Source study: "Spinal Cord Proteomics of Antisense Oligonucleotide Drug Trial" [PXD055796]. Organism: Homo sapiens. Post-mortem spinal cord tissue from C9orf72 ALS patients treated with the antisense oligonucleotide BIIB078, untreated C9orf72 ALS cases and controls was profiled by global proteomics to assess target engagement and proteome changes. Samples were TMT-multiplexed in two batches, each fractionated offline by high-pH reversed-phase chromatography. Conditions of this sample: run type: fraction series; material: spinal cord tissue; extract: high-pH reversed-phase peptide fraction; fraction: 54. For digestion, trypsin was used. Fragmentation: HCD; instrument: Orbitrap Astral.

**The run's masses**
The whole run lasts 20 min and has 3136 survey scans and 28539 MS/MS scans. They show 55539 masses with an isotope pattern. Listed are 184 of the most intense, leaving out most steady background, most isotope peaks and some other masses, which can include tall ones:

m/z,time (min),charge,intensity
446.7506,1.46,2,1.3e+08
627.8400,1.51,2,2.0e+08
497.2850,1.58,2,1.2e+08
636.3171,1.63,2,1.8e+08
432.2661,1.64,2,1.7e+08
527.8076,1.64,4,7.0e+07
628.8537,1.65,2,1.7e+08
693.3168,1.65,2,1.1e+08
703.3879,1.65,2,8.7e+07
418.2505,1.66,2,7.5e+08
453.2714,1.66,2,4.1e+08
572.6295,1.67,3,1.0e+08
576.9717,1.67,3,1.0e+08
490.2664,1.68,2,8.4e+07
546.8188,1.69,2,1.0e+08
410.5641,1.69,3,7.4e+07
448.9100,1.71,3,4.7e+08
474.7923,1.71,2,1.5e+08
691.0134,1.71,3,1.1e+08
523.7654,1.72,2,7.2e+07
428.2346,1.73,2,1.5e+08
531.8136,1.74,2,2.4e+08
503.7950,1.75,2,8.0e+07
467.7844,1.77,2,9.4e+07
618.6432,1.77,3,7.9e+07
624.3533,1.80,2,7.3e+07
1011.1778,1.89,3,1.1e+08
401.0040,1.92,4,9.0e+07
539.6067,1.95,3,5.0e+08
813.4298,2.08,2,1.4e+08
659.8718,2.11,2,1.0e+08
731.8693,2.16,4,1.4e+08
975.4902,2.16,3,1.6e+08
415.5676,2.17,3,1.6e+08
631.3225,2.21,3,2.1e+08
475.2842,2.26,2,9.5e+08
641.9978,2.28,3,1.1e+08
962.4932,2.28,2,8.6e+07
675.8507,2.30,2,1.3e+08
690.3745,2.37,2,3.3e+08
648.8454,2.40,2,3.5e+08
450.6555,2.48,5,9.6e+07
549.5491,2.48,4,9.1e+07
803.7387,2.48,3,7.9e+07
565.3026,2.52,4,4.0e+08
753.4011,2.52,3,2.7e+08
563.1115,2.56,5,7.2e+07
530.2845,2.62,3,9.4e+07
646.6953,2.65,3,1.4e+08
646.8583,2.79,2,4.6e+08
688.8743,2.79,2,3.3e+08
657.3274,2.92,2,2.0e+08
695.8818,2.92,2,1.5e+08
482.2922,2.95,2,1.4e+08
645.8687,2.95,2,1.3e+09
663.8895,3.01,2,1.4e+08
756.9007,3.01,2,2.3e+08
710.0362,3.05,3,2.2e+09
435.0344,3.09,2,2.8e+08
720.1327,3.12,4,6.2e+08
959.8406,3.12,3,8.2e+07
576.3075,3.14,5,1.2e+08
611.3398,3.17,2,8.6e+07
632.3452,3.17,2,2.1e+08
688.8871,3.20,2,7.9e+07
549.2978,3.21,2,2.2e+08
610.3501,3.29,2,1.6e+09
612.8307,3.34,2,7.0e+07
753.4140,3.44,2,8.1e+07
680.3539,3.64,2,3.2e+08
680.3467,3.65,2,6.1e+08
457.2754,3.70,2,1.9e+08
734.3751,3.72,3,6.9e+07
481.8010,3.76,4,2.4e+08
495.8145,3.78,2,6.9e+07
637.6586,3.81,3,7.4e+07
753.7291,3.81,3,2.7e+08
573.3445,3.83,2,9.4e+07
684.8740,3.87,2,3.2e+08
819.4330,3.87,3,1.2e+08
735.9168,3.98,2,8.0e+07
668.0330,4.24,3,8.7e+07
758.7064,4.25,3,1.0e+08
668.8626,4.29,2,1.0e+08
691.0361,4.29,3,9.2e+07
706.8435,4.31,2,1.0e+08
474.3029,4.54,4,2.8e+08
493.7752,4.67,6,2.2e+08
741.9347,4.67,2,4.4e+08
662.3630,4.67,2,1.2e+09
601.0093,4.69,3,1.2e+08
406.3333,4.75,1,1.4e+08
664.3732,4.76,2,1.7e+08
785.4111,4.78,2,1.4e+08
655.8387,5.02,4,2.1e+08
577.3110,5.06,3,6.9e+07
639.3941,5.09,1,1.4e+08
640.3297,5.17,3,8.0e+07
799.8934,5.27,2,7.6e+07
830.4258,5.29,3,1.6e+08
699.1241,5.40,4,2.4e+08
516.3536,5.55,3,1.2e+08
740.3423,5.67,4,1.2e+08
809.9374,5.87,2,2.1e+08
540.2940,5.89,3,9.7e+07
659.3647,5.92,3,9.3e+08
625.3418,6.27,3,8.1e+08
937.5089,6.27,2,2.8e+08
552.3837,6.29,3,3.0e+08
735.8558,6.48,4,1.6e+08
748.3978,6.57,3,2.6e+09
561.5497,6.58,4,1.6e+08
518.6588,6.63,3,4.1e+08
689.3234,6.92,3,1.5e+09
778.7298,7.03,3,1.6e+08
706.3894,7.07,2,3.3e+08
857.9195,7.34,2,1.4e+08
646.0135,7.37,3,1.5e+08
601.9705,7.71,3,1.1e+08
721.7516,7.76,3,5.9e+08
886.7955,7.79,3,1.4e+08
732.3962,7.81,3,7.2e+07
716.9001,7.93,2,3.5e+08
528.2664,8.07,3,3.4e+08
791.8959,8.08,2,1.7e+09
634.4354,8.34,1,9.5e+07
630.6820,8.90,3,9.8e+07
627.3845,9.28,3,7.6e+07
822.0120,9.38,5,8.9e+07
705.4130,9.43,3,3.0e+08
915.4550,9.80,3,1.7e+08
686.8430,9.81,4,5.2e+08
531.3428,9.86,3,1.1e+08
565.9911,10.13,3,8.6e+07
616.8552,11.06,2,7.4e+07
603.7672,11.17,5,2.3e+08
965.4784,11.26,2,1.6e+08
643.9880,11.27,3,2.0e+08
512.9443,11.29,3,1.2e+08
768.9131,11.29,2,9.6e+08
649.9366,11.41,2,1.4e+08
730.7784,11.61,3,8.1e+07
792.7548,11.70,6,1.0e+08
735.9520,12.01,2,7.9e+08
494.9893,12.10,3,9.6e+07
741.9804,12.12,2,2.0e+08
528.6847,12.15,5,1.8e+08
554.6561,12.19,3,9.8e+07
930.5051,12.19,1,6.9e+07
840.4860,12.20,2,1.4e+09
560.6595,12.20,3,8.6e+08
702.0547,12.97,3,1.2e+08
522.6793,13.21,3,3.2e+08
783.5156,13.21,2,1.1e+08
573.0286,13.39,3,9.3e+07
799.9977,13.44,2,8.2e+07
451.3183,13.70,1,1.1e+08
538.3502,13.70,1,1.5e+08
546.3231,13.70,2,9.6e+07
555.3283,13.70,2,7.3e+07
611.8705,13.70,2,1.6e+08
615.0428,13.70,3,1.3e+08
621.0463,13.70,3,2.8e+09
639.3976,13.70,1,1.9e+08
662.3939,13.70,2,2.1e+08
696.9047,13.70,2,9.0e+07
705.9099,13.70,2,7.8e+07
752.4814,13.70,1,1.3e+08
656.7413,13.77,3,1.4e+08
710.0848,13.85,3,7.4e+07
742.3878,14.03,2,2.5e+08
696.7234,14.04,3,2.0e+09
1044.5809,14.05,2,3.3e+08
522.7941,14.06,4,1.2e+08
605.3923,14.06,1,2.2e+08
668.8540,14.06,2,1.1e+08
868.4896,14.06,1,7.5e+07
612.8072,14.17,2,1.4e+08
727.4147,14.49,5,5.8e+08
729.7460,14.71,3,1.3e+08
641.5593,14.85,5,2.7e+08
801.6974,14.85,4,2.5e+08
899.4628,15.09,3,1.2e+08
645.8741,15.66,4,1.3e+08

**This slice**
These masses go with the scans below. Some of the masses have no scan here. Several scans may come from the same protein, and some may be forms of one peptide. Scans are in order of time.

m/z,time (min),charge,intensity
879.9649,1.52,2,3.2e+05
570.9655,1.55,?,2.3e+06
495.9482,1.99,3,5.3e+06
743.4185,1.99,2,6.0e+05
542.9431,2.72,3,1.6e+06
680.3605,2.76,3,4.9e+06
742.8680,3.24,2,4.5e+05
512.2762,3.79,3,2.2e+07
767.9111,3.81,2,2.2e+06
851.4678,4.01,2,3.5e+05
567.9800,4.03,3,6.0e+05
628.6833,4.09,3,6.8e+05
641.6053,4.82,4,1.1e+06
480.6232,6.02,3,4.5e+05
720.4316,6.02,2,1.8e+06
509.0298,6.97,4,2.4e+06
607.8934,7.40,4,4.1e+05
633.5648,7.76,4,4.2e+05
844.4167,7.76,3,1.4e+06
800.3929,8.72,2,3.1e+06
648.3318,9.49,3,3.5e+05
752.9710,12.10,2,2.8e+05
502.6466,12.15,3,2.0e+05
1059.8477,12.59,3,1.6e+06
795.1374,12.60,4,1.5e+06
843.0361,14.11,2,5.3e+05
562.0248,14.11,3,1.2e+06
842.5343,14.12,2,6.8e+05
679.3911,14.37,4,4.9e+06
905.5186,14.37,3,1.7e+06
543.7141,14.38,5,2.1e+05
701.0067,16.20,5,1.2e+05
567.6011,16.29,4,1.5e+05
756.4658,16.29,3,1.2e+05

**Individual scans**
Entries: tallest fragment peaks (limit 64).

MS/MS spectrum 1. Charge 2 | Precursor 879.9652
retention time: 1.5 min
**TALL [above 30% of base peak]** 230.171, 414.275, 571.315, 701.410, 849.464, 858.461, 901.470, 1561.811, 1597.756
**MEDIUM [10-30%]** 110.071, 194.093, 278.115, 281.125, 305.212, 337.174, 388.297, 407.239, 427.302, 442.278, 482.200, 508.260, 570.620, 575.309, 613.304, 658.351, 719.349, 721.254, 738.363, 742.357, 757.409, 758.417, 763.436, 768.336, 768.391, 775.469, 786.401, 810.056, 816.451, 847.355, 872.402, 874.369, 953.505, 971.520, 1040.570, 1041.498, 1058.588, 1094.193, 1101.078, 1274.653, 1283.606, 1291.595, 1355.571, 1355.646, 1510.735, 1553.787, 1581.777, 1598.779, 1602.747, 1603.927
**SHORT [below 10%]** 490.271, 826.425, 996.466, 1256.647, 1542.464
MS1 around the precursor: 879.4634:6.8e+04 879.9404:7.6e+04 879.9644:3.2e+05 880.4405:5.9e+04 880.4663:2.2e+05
Interpreted peaks: 701.41 y3 | 816.45 y4 | 442.28 b1 | 571.32 b2 | 658.35 b3 | 1041.50 b6-NH3 | 1291.60 b8-NH3 | 414.28 a1 | 110.07 imm. H
First choice: [TMTpro]-HESQ[Deamidated]RDYSK[TMTpro]
Probability: 90%
Also possible: nothing close
Protein: Src substrate cortactin (CTTN, Q14247)

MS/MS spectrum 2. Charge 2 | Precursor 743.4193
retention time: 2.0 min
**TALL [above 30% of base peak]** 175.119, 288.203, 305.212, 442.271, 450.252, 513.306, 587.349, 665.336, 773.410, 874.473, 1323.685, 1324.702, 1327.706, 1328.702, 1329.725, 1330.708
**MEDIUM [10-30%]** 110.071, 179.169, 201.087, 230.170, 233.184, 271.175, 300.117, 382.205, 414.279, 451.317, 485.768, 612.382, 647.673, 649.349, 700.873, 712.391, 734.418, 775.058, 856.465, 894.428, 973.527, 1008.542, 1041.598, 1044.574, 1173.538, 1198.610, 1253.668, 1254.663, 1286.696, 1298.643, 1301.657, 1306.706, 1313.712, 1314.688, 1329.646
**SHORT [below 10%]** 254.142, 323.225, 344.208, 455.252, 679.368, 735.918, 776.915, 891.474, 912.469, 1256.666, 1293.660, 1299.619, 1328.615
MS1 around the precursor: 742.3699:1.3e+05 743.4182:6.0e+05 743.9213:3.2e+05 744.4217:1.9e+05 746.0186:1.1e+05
Interpreted peaks: 175.12 y1 | 288.20 y2 | 587.35 y5 | 773.41 y7 | 874.47 y8 | 973.53 y9 | 1044.57 y10 | 442.27 b1 | 513.31 b2 | 612.38 b3 | 450.25 b6^2 | 485.77 b7^2 | 271.18 y2-NH3 | 856.47 y8-H2O | 414.28 a1 | 734.42 prec-H2O^2 | 110.07 imm. H | 305.21 tag ion
First choice: [TMTpro]-HAVTGEAVELR
Probability: 99%
Also possible: nothing close
Protein: Prostamide/prostaglandin F synthase (PRXL2B, Q8TBF2)

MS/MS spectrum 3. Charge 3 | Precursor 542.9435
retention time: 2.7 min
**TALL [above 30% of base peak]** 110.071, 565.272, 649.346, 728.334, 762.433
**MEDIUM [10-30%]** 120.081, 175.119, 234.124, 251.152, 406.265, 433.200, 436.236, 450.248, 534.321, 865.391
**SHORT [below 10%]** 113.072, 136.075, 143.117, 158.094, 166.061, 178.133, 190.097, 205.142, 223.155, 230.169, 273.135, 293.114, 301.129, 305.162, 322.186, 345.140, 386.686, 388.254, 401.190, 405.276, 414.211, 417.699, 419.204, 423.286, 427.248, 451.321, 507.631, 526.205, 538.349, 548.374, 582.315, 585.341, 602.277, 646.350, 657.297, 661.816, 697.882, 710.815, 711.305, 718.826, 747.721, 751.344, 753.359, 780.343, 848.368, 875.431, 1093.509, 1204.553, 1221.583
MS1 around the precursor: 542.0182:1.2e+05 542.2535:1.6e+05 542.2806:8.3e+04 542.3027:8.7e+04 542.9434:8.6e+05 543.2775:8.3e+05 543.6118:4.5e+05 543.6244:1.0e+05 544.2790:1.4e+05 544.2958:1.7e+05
Interpreted peaks: 175.12 y1 | 322.19 y2 | 436.24 y3 | 565.27 y4 | 728.33 y5 | 865.39 y6 | 433.20 y6^2 | 1093.51 y8 | 406.27 b1 | 534.32 b2 | 649.35 b3 | 762.43 b4 | 450.25 b5^2 | 158.09 y1-NH3 | 305.16 y2-NH3 | 419.20 y3-NH3 | 711.31 y5-NH3 | 848.37 y6-NH3 | 1204.55 y9-NH3 | 602.28 y9-H2O^2 | 223.16 int. LH-CO | 251.15 int. LH | 273.14 int. HY-CO | 293.11 int. YE | 301.13 int. HY | 414.21 int. LHY | 110.07 imm. H | 120.08 imm. F | 136.08 imm. Y
First choice: [TMTpro]-TQDLHYENFR
Probability: 99%
Also possible: nothing close
Protein: Septin-2 (SEPTIN2, Q15019)

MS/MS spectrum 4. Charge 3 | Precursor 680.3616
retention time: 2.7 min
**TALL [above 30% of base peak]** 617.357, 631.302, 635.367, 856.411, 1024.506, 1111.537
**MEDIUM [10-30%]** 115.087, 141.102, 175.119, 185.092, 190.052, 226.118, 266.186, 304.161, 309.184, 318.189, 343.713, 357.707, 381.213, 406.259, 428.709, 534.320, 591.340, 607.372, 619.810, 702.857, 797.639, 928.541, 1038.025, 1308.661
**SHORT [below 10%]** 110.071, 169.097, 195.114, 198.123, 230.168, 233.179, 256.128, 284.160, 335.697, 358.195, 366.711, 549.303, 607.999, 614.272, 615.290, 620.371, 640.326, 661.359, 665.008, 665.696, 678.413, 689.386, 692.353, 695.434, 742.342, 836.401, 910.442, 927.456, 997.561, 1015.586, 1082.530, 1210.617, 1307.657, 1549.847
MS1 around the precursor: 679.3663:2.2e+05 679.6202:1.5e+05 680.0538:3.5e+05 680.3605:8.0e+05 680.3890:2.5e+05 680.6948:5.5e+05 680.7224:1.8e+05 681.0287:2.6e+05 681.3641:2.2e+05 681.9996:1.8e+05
Interpreted peaks: 175.12 y1 | 304.16 y2 | 631.30 y5 | 856.41 y7 | 428.71 y7^2 | 927.46 y8 | 1024.51 y9 | 1111.54 y10 | 1210.62 y11 | 1307.66 y12 | 702.86 y13^2 | 406.26 b1 | 534.32 b2 | 635.37 b3 | 928.54 b6 | 614.27 y5-NH3 | 742.34 y6-NH3 | 617.36 b3-H2O | 997.56 b7-H2O | 607.37 a3 | 141.10 int. PA-CO | 169.10 int. PA | 185.09 int. SP | 195.11 int. PP | 198.12 int. PQ-CO | 226.12 int. PQ | 256.13 int. SPA | 284.16 int. PVS | 381.21 int. PPVS | 549.30 int. PPVSPA
First choice: [TMTpro]-TQTPPVSPAPQPTEER
Probability: 99%
Also possible: nothing close
Protein: Src substrate cortactin (CTTN, Q14247)

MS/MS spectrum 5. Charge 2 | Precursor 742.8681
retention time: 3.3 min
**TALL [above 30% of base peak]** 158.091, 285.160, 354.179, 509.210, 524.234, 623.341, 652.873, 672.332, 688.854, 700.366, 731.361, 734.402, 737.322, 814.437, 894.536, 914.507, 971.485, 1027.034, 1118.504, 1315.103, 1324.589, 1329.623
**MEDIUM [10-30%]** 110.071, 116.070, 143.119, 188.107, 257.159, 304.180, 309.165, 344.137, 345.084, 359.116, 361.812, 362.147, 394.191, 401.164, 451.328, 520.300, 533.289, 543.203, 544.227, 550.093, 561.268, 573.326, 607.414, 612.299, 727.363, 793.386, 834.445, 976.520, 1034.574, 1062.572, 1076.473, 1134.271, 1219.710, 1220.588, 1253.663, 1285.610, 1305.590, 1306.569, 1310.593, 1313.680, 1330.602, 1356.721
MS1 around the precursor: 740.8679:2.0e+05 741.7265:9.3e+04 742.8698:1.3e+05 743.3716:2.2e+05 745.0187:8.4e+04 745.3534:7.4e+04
Interpreted peaks: 509.21 y4 | 737.32 y6 | 520.30 b3 | 976.52 b7 | 158.09 y1-NH3 | 1076.47 y10-NH3
First choice: [TMTpro]-SGALDLDSC[Carbamidomethyl]SR
Probability: 90%
Also possible: nothing close
Protein: Myogenesis-regulating glycosidase (MYORG, Q6NSJ0)

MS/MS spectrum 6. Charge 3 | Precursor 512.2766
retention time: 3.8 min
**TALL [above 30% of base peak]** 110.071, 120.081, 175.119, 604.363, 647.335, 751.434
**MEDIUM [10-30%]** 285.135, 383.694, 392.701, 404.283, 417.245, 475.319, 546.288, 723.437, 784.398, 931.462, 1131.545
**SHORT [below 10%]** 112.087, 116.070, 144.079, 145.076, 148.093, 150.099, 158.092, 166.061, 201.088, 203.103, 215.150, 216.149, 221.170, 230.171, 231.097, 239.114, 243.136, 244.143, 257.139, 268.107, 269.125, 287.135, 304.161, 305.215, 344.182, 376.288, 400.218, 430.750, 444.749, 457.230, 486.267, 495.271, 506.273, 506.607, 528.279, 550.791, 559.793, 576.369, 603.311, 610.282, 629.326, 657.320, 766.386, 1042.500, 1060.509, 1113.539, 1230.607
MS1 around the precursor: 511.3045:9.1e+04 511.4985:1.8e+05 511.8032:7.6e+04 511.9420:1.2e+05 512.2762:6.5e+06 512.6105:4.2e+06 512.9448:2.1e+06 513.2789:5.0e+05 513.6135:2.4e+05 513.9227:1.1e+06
Interpreted peaks: 175.12 y1 | 304.16 y2 | 417.25 y3 | 546.29 y4 | 647.34 y5 | 784.40 y6 | 392.70 y6^2 | 931.46 y7 | 1060.51 y8 | 1131.55 y9 | 404.28 b1 | 475.32 b2 | 604.36 b3 | 751.43 b4 | 444.75 b5^2 | 495.27 b6^2 | 559.79 b7^2 | 158.09 y1-NH3 | 287.14 y2-NH3 | 400.22 y3-NH3 | 528.28 y4-H2O | 629.33 y5-H2O | 766.39 y6-H2O | 383.69 y6-H2O^2 | 457.23 y7-H2O^2 | 1042.50 y8-H2O | 1113.54 y9-H2O | 486.27 b6-H2O^2 | 550.79 b7-H2O^2 | 376.29 a1 | 576.37 a3 | 723.44 a4 | 506.27 prec-H2O^3 | 506.61 prec-NH3^3 | 201.09 int. AE | 203.10 int. TE-CO | 231.10 int. TE | 239.11 int. HT | 257.14 int. FH-CO | 285.14 int. FH | 344.18 int. TEL | 110.07 imm. H | 112.09 imm. R-NH3 | 120.08 imm. F | 305.22 tag ion
First choice: [TMTpro]-VAEFHTELER
Probability: 99%
Also possible: nothing close
Protein: 26S proteasome non-ATPase regulatory subunit 8 (PSMD8, P48556)

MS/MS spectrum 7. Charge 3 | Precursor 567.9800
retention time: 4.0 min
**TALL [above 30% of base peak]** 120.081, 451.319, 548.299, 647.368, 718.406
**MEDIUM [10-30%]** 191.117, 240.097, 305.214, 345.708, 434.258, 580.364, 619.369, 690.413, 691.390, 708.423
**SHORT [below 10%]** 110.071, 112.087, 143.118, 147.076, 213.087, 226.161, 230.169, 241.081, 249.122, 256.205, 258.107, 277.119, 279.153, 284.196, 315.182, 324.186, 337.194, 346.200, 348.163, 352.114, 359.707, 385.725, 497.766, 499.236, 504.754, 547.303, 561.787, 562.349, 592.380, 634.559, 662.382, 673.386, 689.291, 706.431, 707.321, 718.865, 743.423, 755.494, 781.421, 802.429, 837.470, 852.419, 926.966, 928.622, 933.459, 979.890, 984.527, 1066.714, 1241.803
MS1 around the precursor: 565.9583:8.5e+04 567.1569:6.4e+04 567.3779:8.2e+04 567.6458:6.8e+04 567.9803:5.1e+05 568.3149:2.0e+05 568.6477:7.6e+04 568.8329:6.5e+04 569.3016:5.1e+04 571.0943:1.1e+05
Interpreted peaks: 451.32 y1 | 226.16 y1^2 | 580.36 y2 | 708.42 y3 | 837.47 y4 | 984.53 y5 | 434.26 b1 | 548.30 b2 | 647.37 b3 | 718.41 b4 | 562.35 y2-H2O | 690.41 y3-H2O | 691.39 y3-NH3 | 345.71 y3-H2O^2 | 346.20 y3-NH3^2 | 619.37 a3 | 240.10 int. EQ-H2O | 249.12 int. FE-CO | 258.11 int. EQ | 277.12 int. FE | 120.08 imm. F | 305.21 tag ion
First choice: [TMTpro]-ENVAFEQEK[TMTpro]
Probability: 99%
Also possible: nothing close
Protein: Serine beta-lactamase-like protein LACTB, mitochondrial (LACTB, P83111)

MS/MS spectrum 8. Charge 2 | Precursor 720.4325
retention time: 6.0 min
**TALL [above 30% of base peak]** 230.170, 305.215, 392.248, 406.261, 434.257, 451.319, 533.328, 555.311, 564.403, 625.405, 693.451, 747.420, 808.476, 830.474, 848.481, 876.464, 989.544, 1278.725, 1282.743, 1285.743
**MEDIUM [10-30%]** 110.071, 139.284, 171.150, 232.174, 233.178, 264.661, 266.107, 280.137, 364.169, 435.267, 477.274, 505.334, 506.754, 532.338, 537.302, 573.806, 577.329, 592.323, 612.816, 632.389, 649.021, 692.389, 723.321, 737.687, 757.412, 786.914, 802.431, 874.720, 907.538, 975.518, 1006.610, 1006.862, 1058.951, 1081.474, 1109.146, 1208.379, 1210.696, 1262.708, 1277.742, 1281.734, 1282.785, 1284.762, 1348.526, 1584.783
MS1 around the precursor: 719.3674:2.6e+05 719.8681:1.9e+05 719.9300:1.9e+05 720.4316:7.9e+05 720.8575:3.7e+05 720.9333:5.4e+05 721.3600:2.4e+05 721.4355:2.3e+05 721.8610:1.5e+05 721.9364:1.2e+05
Interpreted peaks: 451.32 y1 | 564.40 y2 | 693.45 y3 | 808.48 y4 | 907.54 y5 | 1006.61 y6 | 434.26 b1 | 533.33 b2 | 632.39 b3 | 747.42 b4 | 876.46 b5 | 989.54 b6 | 406.26 a1 | 505.33 a2 | 305.22 tag ion
First choice: [TMTpro]-EVVDELK[TMTpro]
Probability: 99%
Also possible: nothing close
Protein: EPM2A-interacting protein 1 (EPM2AIP1, Q7L775)

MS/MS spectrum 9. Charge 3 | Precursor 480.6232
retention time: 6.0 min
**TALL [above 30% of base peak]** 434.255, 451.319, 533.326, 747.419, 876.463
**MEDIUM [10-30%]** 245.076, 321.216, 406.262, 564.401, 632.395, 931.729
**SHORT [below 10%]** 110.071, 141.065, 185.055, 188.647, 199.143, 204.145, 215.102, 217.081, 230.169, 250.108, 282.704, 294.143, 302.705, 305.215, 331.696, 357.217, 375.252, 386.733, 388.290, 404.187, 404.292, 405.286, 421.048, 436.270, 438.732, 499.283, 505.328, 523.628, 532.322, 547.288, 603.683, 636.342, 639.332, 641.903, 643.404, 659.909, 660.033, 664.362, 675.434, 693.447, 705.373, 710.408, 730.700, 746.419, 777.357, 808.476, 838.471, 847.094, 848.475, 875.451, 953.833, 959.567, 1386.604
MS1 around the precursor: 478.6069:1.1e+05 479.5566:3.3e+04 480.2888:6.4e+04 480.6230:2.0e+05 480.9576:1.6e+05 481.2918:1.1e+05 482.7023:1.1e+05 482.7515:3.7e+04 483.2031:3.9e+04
Same neutral mass as scan 8, in a different charge state and at about the same time. The peaks in common include scan 8's b2, b3, b4, b5, y1, y2, y3 and y4.
Interpreted peaks: 451.32 y1 | 564.40 y2 | 282.70 y2^2 | 693.45 y3 | 808.48 y4 | 434.26 b1 | 533.33 b2 | 632.40 b3 | 747.42 b4 | 876.46 b5 | 675.43 y3-H2O | 406.26 a1 | 505.33 a2 | 199.14 int. VV | 215.10 int. VD | 217.08 int. DE-CO | 245.08 int. DE | 305.22 tag ion
First choice: [TMTpro]-EVVDELK[TMTpro]
Probability: 98%
Also possible: nothing close
Protein: EPM2A-interacting protein 1 (EPM2AIP1, Q7L775)

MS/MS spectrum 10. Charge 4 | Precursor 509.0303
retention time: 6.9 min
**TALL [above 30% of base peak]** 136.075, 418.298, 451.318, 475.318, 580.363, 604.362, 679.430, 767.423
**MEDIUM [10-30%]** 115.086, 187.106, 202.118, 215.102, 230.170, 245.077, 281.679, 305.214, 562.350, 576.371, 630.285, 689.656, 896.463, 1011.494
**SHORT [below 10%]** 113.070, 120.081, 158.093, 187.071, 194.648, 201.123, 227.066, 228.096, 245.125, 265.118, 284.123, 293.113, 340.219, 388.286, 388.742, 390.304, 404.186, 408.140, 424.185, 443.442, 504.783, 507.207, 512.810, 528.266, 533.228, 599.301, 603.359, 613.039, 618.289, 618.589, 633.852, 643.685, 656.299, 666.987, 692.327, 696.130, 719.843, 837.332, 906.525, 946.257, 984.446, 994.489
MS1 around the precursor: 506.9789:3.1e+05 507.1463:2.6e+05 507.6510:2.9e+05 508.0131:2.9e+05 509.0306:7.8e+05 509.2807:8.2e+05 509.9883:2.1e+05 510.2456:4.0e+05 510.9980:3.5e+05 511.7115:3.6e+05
Interpreted peaks: 451.32 y1 | 580.36 y2 | 679.43 y3 | 340.22 y3^2 | 418.30 b1 | 475.32 b2 | 604.36 b3 | 767.42 b4 | 896.46 b5 | 1011.49 b6 | 562.35 y2-H2O | 281.68 y2-H2O^2 | 390.30 a1 | 576.37 a3 | 187.07 int. GE | 187.11 int. VS | 215.10 int. DV | 227.07 int. ED-H2O | 245.08 int. ED | 265.12 int. EY-CO | 293.11 int. EY | 408.14 int. YED | 507.21 int. YEDV | 136.08 imm. Y | 305.21 tag ion
First choice: [TMTpro]-LGEYEDVSRVEK[TMTpro] selected as M+1
Probability: 90%
Also possible: nothing close
Protein: Tubulin-folding cofactor B (TBCB, Q99426)

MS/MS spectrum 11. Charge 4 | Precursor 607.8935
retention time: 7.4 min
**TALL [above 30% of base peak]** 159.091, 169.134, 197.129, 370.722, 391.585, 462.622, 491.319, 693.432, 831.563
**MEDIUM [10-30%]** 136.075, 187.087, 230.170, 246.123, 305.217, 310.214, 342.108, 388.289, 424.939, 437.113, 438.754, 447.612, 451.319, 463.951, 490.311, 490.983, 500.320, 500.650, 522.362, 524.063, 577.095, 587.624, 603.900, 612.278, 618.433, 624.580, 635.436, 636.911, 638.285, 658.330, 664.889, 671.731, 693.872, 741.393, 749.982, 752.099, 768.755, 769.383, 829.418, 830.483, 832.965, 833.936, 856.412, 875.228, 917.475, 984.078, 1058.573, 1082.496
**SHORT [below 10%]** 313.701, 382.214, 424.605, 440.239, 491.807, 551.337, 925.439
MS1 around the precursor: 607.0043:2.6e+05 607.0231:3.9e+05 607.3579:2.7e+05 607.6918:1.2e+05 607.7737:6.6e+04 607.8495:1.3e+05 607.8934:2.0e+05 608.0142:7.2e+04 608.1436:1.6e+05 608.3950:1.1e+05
Interpreted peaks: 451.32 y1 | 522.36 y2 | 635.44 y3 | 831.56 y5 | 313.70 b3^2 | 370.72 b4^2 | 391.59 b5^3 | 424.61 b6^3 | 693.43 b7^2 | 462.62 b7^3 | 749.98 b8^2 | 500.32 b8^3 | 310.21 int. IVP | 305.22 tag ion | 500.65 b8^3 13C
First choice: [TMTpro]-AIHNK[TMTpro]VNIVPVIAK[TMTpro]
Probability: 99%
Also possible: nothing close
Protein: Septin-2 (SEPTIN2, Q15019)

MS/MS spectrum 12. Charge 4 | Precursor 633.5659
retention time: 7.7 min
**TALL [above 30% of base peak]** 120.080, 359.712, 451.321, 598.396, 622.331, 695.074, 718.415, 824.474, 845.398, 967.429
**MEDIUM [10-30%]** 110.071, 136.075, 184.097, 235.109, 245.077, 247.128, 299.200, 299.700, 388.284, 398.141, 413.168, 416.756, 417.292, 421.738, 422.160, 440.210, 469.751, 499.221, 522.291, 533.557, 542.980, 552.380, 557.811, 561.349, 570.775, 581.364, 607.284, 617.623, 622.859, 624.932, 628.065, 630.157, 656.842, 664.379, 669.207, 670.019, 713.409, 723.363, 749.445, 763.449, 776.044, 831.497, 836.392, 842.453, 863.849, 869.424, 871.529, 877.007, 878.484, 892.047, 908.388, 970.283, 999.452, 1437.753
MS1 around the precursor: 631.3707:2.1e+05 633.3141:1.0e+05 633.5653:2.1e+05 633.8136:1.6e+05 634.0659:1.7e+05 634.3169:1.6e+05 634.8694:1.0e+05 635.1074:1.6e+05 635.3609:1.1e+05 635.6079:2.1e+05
Interpreted peaks: 451.32 y1 | 598.40 y2 | 299.70 y2^2 | 713.41 y3 | 842.45 y4 | 421.74 y4^2 | 581.36 b2 | 718.42 b3 | 359.71 b3^2 | 831.50 b4 | 522.29 b6^2 | 557.81 b7^2 | 622.33 b8^2 | 723.36 b10^2 | 845.40 b12^2 | 967.43 b14^2 | 656.84 b9-H2O^2 | 836.39 b12-H2O^2 | 245.08 int. DE | 110.07 imm. H | 120.08 imm. F | 136.08 imm. Y
First choice: [TMTpro]-IYHLPDAESDEDEDFK[TMTpro]
Probability: 99%
Also possible: nothing close
Protein: Septin-2 (SEPTIN2, Q15019)

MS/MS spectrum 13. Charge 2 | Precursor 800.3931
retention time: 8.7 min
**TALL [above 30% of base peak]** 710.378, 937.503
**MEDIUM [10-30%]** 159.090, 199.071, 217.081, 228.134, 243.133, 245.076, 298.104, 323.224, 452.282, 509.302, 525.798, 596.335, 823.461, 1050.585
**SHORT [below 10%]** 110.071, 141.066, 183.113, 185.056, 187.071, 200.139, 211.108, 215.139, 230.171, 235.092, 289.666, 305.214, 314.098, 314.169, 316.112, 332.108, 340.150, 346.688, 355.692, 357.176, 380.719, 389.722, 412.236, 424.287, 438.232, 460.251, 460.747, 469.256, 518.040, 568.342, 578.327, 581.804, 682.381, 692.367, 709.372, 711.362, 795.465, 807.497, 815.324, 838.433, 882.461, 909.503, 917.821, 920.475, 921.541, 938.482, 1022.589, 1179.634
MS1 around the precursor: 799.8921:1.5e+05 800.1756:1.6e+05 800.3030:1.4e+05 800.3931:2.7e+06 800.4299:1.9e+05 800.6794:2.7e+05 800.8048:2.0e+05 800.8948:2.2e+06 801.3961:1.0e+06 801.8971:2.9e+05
Interpreted peaks: 235.09 y2 | 452.28 b1 | 509.30 b2 | 596.34 b3 | 710.38 b4 | 823.46 b5 | 937.50 b6 | 1050.59 b7 | 1179.63 b8 | 217.08 y2-H2O | 332.11 y3-H2O | 578.33 b3-H2O | 692.37 b4-H2O | 920.48 b6-NH3 | 424.29 a1 | 568.34 a3 | 682.38 a4 | 795.47 a5 | 909.50 a6 | 1022.59 a7 | 187.07 int. AD | 200.14 int. NI-CO | 215.14 int. LE-CO | 228.13 int. NI | 243.13 int. LE | 245.08 int. DE | 298.10 int. EAD-H2O | 314.17 int. LEA | 316.11 int. EAD | 357.18 int. NLE | 305.21 tag ion
First choice: [TMTpro]-FGSNINLEADES
Probability: 99%
Also possible: nothing close
Protein: Prefoldin subunit 4 (PFDN4, Q9NQP4)

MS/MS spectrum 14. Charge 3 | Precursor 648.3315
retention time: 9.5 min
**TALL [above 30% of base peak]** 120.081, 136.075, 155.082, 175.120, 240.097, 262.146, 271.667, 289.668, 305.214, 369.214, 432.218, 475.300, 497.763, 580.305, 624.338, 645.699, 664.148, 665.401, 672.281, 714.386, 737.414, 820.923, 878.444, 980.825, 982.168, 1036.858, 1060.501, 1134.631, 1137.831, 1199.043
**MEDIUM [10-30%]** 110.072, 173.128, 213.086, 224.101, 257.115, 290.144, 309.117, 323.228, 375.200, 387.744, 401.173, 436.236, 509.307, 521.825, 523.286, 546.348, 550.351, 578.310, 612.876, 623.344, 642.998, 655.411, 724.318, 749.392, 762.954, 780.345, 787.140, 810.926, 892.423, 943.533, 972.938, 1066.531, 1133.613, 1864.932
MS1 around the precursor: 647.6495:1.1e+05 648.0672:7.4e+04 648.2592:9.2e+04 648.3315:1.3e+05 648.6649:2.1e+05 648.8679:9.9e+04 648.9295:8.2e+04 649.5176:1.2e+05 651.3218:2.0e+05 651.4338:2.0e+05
Interpreted peaks: 175.12 y1 | 375.20 y3 | 432.22 y4 | 749.39 y7 | 878.44 y8 | 523.29 b2 | 624.34 b3 | 737.41 b4 | 1060.50 y10-H2O | 120.08 imm. F | 305.21 tag ion
First choice: [TMTpro]-AM[Oxidation]TLQEAEAFVGAER
Probability: 99%
Also possible: nothing close
Protein: Plexin-B2 (PLXNB2, O15031)

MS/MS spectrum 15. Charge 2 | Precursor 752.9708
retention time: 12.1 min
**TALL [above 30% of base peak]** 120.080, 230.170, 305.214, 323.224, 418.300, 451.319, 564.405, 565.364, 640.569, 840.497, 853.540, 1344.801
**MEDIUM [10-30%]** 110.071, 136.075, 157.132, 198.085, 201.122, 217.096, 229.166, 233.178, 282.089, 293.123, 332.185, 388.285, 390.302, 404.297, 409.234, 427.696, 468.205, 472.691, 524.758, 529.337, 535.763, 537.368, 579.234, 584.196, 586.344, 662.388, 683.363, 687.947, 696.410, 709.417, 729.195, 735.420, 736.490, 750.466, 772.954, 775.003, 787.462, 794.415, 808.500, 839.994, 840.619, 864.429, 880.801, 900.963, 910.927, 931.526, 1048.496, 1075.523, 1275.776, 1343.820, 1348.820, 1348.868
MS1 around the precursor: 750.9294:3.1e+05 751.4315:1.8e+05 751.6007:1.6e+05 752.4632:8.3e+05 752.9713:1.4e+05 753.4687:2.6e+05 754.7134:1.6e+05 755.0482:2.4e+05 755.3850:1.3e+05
Interpreted peaks: 451.32 y1 | 853.54 y5 | 418.30 b1 | 565.36 b2 | 709.42 b4 | 808.50 b5 | 390.30 a1 | 537.37 a2 | 120.08 imm. F | 305.21 tag ion
First choice: [TMTpro]-IFSGVFVK[TMTpro]
Probability: 95%
Also possible: nothing close
Protein: Ribosomal protein uL30-like (RPL7L1, Q6DKI1)

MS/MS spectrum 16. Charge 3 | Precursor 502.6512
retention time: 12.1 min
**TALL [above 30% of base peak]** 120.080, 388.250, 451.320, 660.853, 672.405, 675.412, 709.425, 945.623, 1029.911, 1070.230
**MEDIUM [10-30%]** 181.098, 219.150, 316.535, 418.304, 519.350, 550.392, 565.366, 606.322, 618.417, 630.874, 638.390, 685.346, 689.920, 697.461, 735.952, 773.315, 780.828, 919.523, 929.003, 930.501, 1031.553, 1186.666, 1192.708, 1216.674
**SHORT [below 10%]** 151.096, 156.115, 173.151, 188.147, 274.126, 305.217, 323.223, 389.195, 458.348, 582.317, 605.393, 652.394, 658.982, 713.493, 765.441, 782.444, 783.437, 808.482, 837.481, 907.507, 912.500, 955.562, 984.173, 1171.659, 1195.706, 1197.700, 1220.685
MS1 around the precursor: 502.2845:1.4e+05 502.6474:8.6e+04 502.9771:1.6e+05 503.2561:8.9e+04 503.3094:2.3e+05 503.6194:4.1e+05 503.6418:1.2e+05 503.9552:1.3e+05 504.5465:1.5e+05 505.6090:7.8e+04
Interpreted peaks: 451.32 y1 | 550.39 y2 | 697.46 y3 | 418.30 b1 | 565.37 b2 | 652.39 b3 | 709.43 b4 | 808.48 b5 | 955.56 b6 | 120.08 imm. F | 305.22 tag ion
First choice: [TMTpro]-IFSGVFVK[TMTpro] selected as M+1
Probability: 99%
Also possible: nothing close
Protein: Ribosomal protein uL30-like (RPL7L1, Q6DKI1)

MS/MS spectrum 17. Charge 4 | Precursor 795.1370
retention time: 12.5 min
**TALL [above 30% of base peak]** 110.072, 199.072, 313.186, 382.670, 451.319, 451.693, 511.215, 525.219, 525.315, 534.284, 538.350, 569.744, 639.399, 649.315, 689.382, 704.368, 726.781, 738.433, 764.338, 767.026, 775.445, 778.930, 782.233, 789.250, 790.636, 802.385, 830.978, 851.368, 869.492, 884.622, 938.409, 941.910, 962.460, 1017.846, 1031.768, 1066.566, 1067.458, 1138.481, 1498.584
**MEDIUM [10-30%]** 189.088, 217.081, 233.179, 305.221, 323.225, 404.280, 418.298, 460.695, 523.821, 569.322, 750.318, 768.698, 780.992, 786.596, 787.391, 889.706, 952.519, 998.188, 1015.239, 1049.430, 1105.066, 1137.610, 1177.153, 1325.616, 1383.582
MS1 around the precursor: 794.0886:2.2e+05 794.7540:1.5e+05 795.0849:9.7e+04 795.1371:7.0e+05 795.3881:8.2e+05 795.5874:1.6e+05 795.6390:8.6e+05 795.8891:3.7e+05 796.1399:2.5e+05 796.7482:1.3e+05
Interpreted peaks: 451.32 y1 | 538.35 y2 | 639.40 y3 | 869.49 y5 | 534.28 b2 | 649.32 b3 | 764.34 b4 | 851.37 b5 | 938.41 b6 | 1067.46 b7 | 1138.48 b8 | 1383.58 b10 | 1498.58 b11 | 1066.57 y7-H2O | 1137.61 y8-H2O | 1049.43 b7-H2O | 790.64 prec-H2O^4 | 313.19 int. LAQ
First choice: [TMTpro]-NDDDSSEAMNDILAQVATNTETSK[TMTpro]
Probability: 99%
Also possible: nothing close
Protein: AP-1 complex subunit gamma-1 (AP1G1, O43747)

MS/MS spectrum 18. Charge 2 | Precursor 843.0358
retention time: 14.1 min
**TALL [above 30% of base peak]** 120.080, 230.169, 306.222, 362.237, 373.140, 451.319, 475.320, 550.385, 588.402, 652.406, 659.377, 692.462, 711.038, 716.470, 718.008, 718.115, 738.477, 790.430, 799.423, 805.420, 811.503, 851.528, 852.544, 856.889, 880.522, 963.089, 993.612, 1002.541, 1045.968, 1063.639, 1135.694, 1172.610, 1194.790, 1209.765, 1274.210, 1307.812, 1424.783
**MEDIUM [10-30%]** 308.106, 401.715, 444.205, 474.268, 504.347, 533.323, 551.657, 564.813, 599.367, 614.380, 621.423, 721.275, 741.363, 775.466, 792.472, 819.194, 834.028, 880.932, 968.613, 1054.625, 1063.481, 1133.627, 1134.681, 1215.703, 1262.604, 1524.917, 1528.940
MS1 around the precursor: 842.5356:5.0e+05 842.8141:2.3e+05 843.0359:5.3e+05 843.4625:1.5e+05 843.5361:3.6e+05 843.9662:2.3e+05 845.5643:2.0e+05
Interpreted peaks: 451.32 y1 | 550.39 y2 | 621.42 y3 | 692.46 y4 | 968.61 y6 | 1209.77 y8 | 362.24 b1 | 475.32 b2 | 588.40 b3 | 716.47 b4 | 1063.64 b7 | 1134.68 b8 | 834.03 prec-NH3^2 | 1135.69 b8 13C
First choice: [TMTpro]-GLLQYLAAVK[TMTpro] selected as M+1
Probability: 99%
Also possible: nothing close
Protein: Cytosolic carboxypeptidase 1 (AGTPBP1, Q9UPW5)

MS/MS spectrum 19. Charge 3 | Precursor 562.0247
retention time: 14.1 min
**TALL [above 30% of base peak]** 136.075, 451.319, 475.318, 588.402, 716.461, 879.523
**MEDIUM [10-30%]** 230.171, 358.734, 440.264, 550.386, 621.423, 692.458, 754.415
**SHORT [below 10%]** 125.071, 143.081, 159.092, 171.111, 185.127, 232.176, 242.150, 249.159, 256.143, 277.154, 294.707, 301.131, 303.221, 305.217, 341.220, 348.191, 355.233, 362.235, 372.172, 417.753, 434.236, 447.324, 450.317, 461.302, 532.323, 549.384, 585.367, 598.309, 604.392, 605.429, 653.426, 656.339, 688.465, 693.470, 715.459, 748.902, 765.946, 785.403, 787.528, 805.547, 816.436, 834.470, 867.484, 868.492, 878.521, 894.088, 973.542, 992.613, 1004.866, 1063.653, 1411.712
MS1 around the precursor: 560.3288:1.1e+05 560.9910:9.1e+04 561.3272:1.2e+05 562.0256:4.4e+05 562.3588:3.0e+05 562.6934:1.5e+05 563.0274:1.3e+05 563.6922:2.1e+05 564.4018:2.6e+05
Interpreted peaks: 451.32 y1 | 550.39 y2 | 621.42 y3 | 692.46 y4 | 805.55 y5 | 362.24 b1 | 475.32 b2 | 588.40 b3 | 716.46 b4 | 879.52 b5 | 992.61 b6 | 1063.65 b7 | 604.39 y3-NH3 | 447.32 a2 | 688.47 a4 | 143.08 int. AA | 171.11 int. AV | 185.13 int. LA | 242.15 int. LQ | 249.16 int. YL-CO | 277.15 int. YL | 348.19 int. YLA | 355.23 int. LLQ | 136.08 imm. Y
First choice: [TMTpro]-GLLQYLAAVK[TMTpro]
Probability: 99%
Also possible: nothing close
Protein: Cytosolic carboxypeptidase 1 (AGTPBP1, Q9UPW5)

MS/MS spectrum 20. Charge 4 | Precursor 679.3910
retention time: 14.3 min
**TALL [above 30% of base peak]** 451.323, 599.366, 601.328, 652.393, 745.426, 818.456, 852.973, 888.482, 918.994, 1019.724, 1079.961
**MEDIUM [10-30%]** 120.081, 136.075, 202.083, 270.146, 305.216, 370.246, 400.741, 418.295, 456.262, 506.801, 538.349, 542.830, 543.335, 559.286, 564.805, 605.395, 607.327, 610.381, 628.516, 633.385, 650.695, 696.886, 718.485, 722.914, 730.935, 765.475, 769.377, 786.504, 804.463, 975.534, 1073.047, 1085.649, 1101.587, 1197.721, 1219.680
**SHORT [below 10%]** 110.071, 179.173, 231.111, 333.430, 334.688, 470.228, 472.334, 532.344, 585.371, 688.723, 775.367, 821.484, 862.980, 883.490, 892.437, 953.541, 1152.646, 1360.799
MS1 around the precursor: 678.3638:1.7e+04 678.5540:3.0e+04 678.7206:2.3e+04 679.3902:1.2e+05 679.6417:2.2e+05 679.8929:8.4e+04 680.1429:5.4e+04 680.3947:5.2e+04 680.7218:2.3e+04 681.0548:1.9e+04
Interpreted peaks: 451.32 y1 | 538.35 y2 | 652.39 y3 | 765.48 y4 | 542.83 b7^2 | 1197.72 b8 | 599.37 b8^2 | 1360.80 b9 | 818.46 b11^2 | 918.99 b13^2 | 975.53 b14^2 | 370.25 b4-NH3^2 | 852.97 b12-H2O^2 | 120.08 imm. F | 136.08 imm. Y
First choice: [TMTpro]-RPVVEQALYQFSNLLNSK[TMTpro]
Probability: 99%
Also possible: nothing close
Protein: Plexin-B2 (PLXNB2, O15031)

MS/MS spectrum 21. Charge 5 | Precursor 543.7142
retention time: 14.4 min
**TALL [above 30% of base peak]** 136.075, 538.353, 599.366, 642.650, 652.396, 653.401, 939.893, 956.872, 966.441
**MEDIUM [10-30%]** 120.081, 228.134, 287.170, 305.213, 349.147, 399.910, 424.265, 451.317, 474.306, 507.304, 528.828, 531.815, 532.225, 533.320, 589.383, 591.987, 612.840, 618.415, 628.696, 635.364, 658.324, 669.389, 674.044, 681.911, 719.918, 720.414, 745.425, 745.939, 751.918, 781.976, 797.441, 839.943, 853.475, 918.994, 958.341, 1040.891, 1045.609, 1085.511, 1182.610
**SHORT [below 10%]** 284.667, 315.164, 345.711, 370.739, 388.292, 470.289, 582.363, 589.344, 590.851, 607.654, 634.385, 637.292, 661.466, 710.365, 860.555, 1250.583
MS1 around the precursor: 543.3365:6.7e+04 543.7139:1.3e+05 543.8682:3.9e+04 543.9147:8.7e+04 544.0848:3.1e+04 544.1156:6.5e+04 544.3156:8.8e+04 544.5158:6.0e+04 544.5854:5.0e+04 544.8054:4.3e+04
The same neutral mass as scan 20, at another charge and at about the same time. Recurring here: that scan's b8^2, b13^2, y1, y2 and y3.
Interpreted peaks: 451.32 y1 | 538.35 y2 | 652.40 y3 | 507.30 b6^2 | 599.37 b8^2 | 918.99 b13^2 | 634.39 y3-H2O | 635.36 y3-NH3 | 860.56 y5-H2O | 531.82 y7-NH3^2 | 590.85 b8-NH3^2 | 853.48 b12-NH3^2 | 315.16 int. SNL | 349.15 int. FSN | 120.08 imm. F | 136.08 imm. Y | 305.21 tag ion
First choice: [TMTpro]-RPVVEQALYQFSNLLNSK[TMTpro]
Probability: 90%
Also possible: nothing close
Protein: Plexin-B2 (PLXNB2, O15031)

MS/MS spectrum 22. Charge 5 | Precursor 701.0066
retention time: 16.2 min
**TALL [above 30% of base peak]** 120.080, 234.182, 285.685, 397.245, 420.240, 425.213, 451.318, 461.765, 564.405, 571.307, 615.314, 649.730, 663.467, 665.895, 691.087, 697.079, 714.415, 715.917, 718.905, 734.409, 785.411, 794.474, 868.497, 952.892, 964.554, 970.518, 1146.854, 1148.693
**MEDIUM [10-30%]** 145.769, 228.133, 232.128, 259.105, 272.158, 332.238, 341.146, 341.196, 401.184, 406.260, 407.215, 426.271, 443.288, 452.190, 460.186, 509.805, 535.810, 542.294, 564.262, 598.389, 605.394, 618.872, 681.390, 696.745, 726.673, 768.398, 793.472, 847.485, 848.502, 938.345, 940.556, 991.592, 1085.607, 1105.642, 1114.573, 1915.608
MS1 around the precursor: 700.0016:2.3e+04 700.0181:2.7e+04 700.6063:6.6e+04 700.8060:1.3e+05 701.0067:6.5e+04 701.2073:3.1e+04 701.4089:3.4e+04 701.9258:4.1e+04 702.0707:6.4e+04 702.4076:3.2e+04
Interpreted peaks: 451.32 y1 | 564.41 y2 | 663.47 y3 | 332.24 y3^2 | 847.49 y13^2 | 406.26 b1 | 681.39 b3 | 794.47 b4 | 1148.69 b7 | 272.16 int. GTI | 397.25 int. SIVP | 571.31 int. PSSSIV | 120.08 imm. F
First choice: [TMTpro]-TFQLQLLSPSSSIVPAFNTGTITQVIK[TMTpro] selected as M+2
Probability: 90%
Also possible: nothing close
Protein: AP-1 complex subunit gamma-1 (AP1G1, O43747)

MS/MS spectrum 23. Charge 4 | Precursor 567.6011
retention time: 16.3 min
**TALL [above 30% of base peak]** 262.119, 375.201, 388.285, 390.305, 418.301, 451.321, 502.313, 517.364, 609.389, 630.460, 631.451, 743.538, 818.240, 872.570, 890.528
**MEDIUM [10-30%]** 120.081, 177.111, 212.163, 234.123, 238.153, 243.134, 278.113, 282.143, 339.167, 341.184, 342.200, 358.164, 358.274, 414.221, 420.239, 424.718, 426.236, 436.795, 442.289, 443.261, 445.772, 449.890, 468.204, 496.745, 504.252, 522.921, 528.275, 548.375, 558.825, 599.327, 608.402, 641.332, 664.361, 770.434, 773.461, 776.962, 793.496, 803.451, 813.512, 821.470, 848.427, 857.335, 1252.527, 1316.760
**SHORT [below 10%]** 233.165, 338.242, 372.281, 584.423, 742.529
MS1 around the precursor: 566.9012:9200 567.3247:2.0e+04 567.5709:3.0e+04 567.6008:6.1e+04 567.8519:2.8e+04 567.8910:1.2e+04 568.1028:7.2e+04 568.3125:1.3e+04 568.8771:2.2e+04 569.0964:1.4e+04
Interpreted peaks: 451.32 y1 | 609.39 y3 | 418.30 b1 | 517.36 b2 | 630.46 b3 | 743.54 b4 | 872.57 b5 | 890.53 y6-H2O | 445.77 y6-H2O^2 | 502.31 y7-H2O^2 | 390.31 a1 | 375.20 int. LNF | 120.08 imm. F
First choice: [TMTpro]-LVLLELNFLPTTGTK[TMTpro]
Probability: 99%
Also possible: nothing close
Protein: 26S proteasome non-ATPase regulatory subunit 8 (PSMD8, P48556)

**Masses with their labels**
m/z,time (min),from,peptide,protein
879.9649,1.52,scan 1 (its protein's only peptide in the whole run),[TMTpro]-HESQ[Deamidated]RDYSK[TMTpro],CTTN (rests on one peptide)
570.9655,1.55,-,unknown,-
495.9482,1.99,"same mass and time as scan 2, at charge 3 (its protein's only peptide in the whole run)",[TMTpro]-HAVTGEAVELR,PRXL2B (rests on one peptide)
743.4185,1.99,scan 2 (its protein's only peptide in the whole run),[TMTpro]-HAVTGEAVELR,PRXL2B (rests on one peptide)
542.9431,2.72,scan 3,[TMTpro]-TQDLHYENFR,SEPTIN2
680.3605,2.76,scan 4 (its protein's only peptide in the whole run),[TMTpro]-TQTPPVSPAPQPTEER,CTTN (rests on one peptide)
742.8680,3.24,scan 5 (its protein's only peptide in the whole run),[TMTpro]-SGALDLDSC[Carbamidomethyl]SR,MYORG (rests on one peptide)
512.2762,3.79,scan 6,[TMTpro]-VAEFHTELER,PSMD8
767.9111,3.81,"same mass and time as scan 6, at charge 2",[TMTpro]-VAEFHTELER,PSMD8
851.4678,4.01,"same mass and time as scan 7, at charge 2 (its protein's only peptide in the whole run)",[TMTpro]-ENVAFEQEK[TMTpro],LACTB (rests on one peptide)
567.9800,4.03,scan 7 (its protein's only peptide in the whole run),[TMTpro]-ENVAFEQEK[TMTpro],LACTB (rests on one peptide)
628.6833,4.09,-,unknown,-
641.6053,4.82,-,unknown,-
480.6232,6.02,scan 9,[TMTpro]-EVVDELK[TMTpro],EPM2AIP1
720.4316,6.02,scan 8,[TMTpro]-EVVDELK[TMTpro],EPM2AIP1
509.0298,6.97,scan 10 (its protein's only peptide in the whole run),[TMTpro]-LGEYEDVSRVEK[TMTpro] selected as M+1,TBCB (rests on one peptide)
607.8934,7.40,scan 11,[TMTpro]-AIHNK[TMTpro]VNIVPVIAK[TMTpro],SEPTIN2
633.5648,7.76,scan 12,[TMTpro]-IYHLPDAESDEDEDFK[TMTpro],SEPTIN2
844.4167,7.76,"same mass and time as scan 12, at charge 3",[TMTpro]-IYHLPDAESDEDEDFK[TMTpro],SEPTIN2
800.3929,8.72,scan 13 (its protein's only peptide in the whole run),[TMTpro]-FGSNINLEADES,PFDN4 (rests on one peptide)
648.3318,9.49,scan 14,[TMTpro]-AM[Oxidation]TLQEAEAFVGAER,PLXNB2
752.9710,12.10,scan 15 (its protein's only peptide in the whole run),[TMTpro]-IFSGVFVK[TMTpro],RPL7L1 (rests on one peptide)
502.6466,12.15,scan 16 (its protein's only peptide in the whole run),[TMTpro]-IFSGVFVK[TMTpro] selected as M+1,RPL7L1 (rests on one peptide)
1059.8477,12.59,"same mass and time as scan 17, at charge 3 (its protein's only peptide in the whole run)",[TMTpro]-NDDDSSEAMNDILAQVATNTETSK[TMTpro],AP1G1 (rests on one peptide)
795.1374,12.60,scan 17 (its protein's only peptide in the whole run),[TMTpro]-NDDDSSEAMNDILAQVATNTETSK[TMTpro],AP1G1 (rests on one peptide)
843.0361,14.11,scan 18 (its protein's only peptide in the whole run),[TMTpro]-GLLQYLAAVK[TMTpro] selected as M+1,AGTPBP1 (rests on one peptide)
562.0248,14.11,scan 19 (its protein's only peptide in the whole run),[TMTpro]-GLLQYLAAVK[TMTpro],AGTPBP1 (rests on one peptide)
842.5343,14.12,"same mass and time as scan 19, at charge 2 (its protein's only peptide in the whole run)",[TMTpro]-GLLQYLAAVK[TMTpro],AGTPBP1 (rests on one peptide)
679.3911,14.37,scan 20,[TMTpro]-RPVVEQALYQFSNLLNSK[TMTpro],PLXNB2
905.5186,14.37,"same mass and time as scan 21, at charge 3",[TMTpro]-RPVVEQALYQFSNLLNSK[TMTpro],PLXNB2
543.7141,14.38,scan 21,[TMTpro]-RPVVEQALYQFSNLLNSK[TMTpro],PLXNB2
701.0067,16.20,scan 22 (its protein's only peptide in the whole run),[TMTpro]-TFQLQLLSPSSSIVPAFNTGTITQVIK[TMTpro] selected as M+2,AP1G1 (rests on one peptide)
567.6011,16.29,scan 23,[TMTpro]-LVLLELNFLPTTGTK[TMTpro],PSMD8
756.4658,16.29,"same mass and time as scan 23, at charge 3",[TMTpro]-LVLLELNFLPTTGTK[TMTpro],PSMD8

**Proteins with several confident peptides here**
- Scans 1 and 4: 2 peptides of Src substrate cortactin (CTTN, Q14247). These scans cover residues 185-193 and 399-414 of its 550 residues.
- Scans 3, 11 and 12: 3 peptides of Septin-2 (SEPTIN2, Q15019). These scans cover residues 170-183, 210-225 and 291-300 of its 361 residues.
- Scans 6 and 23: 2 peptides of 26S proteasome non-ATPase regulatory subunit 8 (PSMD8, P48556). These scans cover residues 121-135 and 205-214 of its 350 residues.
- Scans 14, 20 and 21: 2 peptides of Plexin-B2 (PLXNB2, O15031). These scans cover residues 1122-1136 and 1309-1326 of its 1838 residues.
- Scans 17 and 22: 2 peptides of AP-1 complex subunit gamma-1 (AP1G1, O43747). These scans cover residues 259-282 and 757-783 of its 822 residues.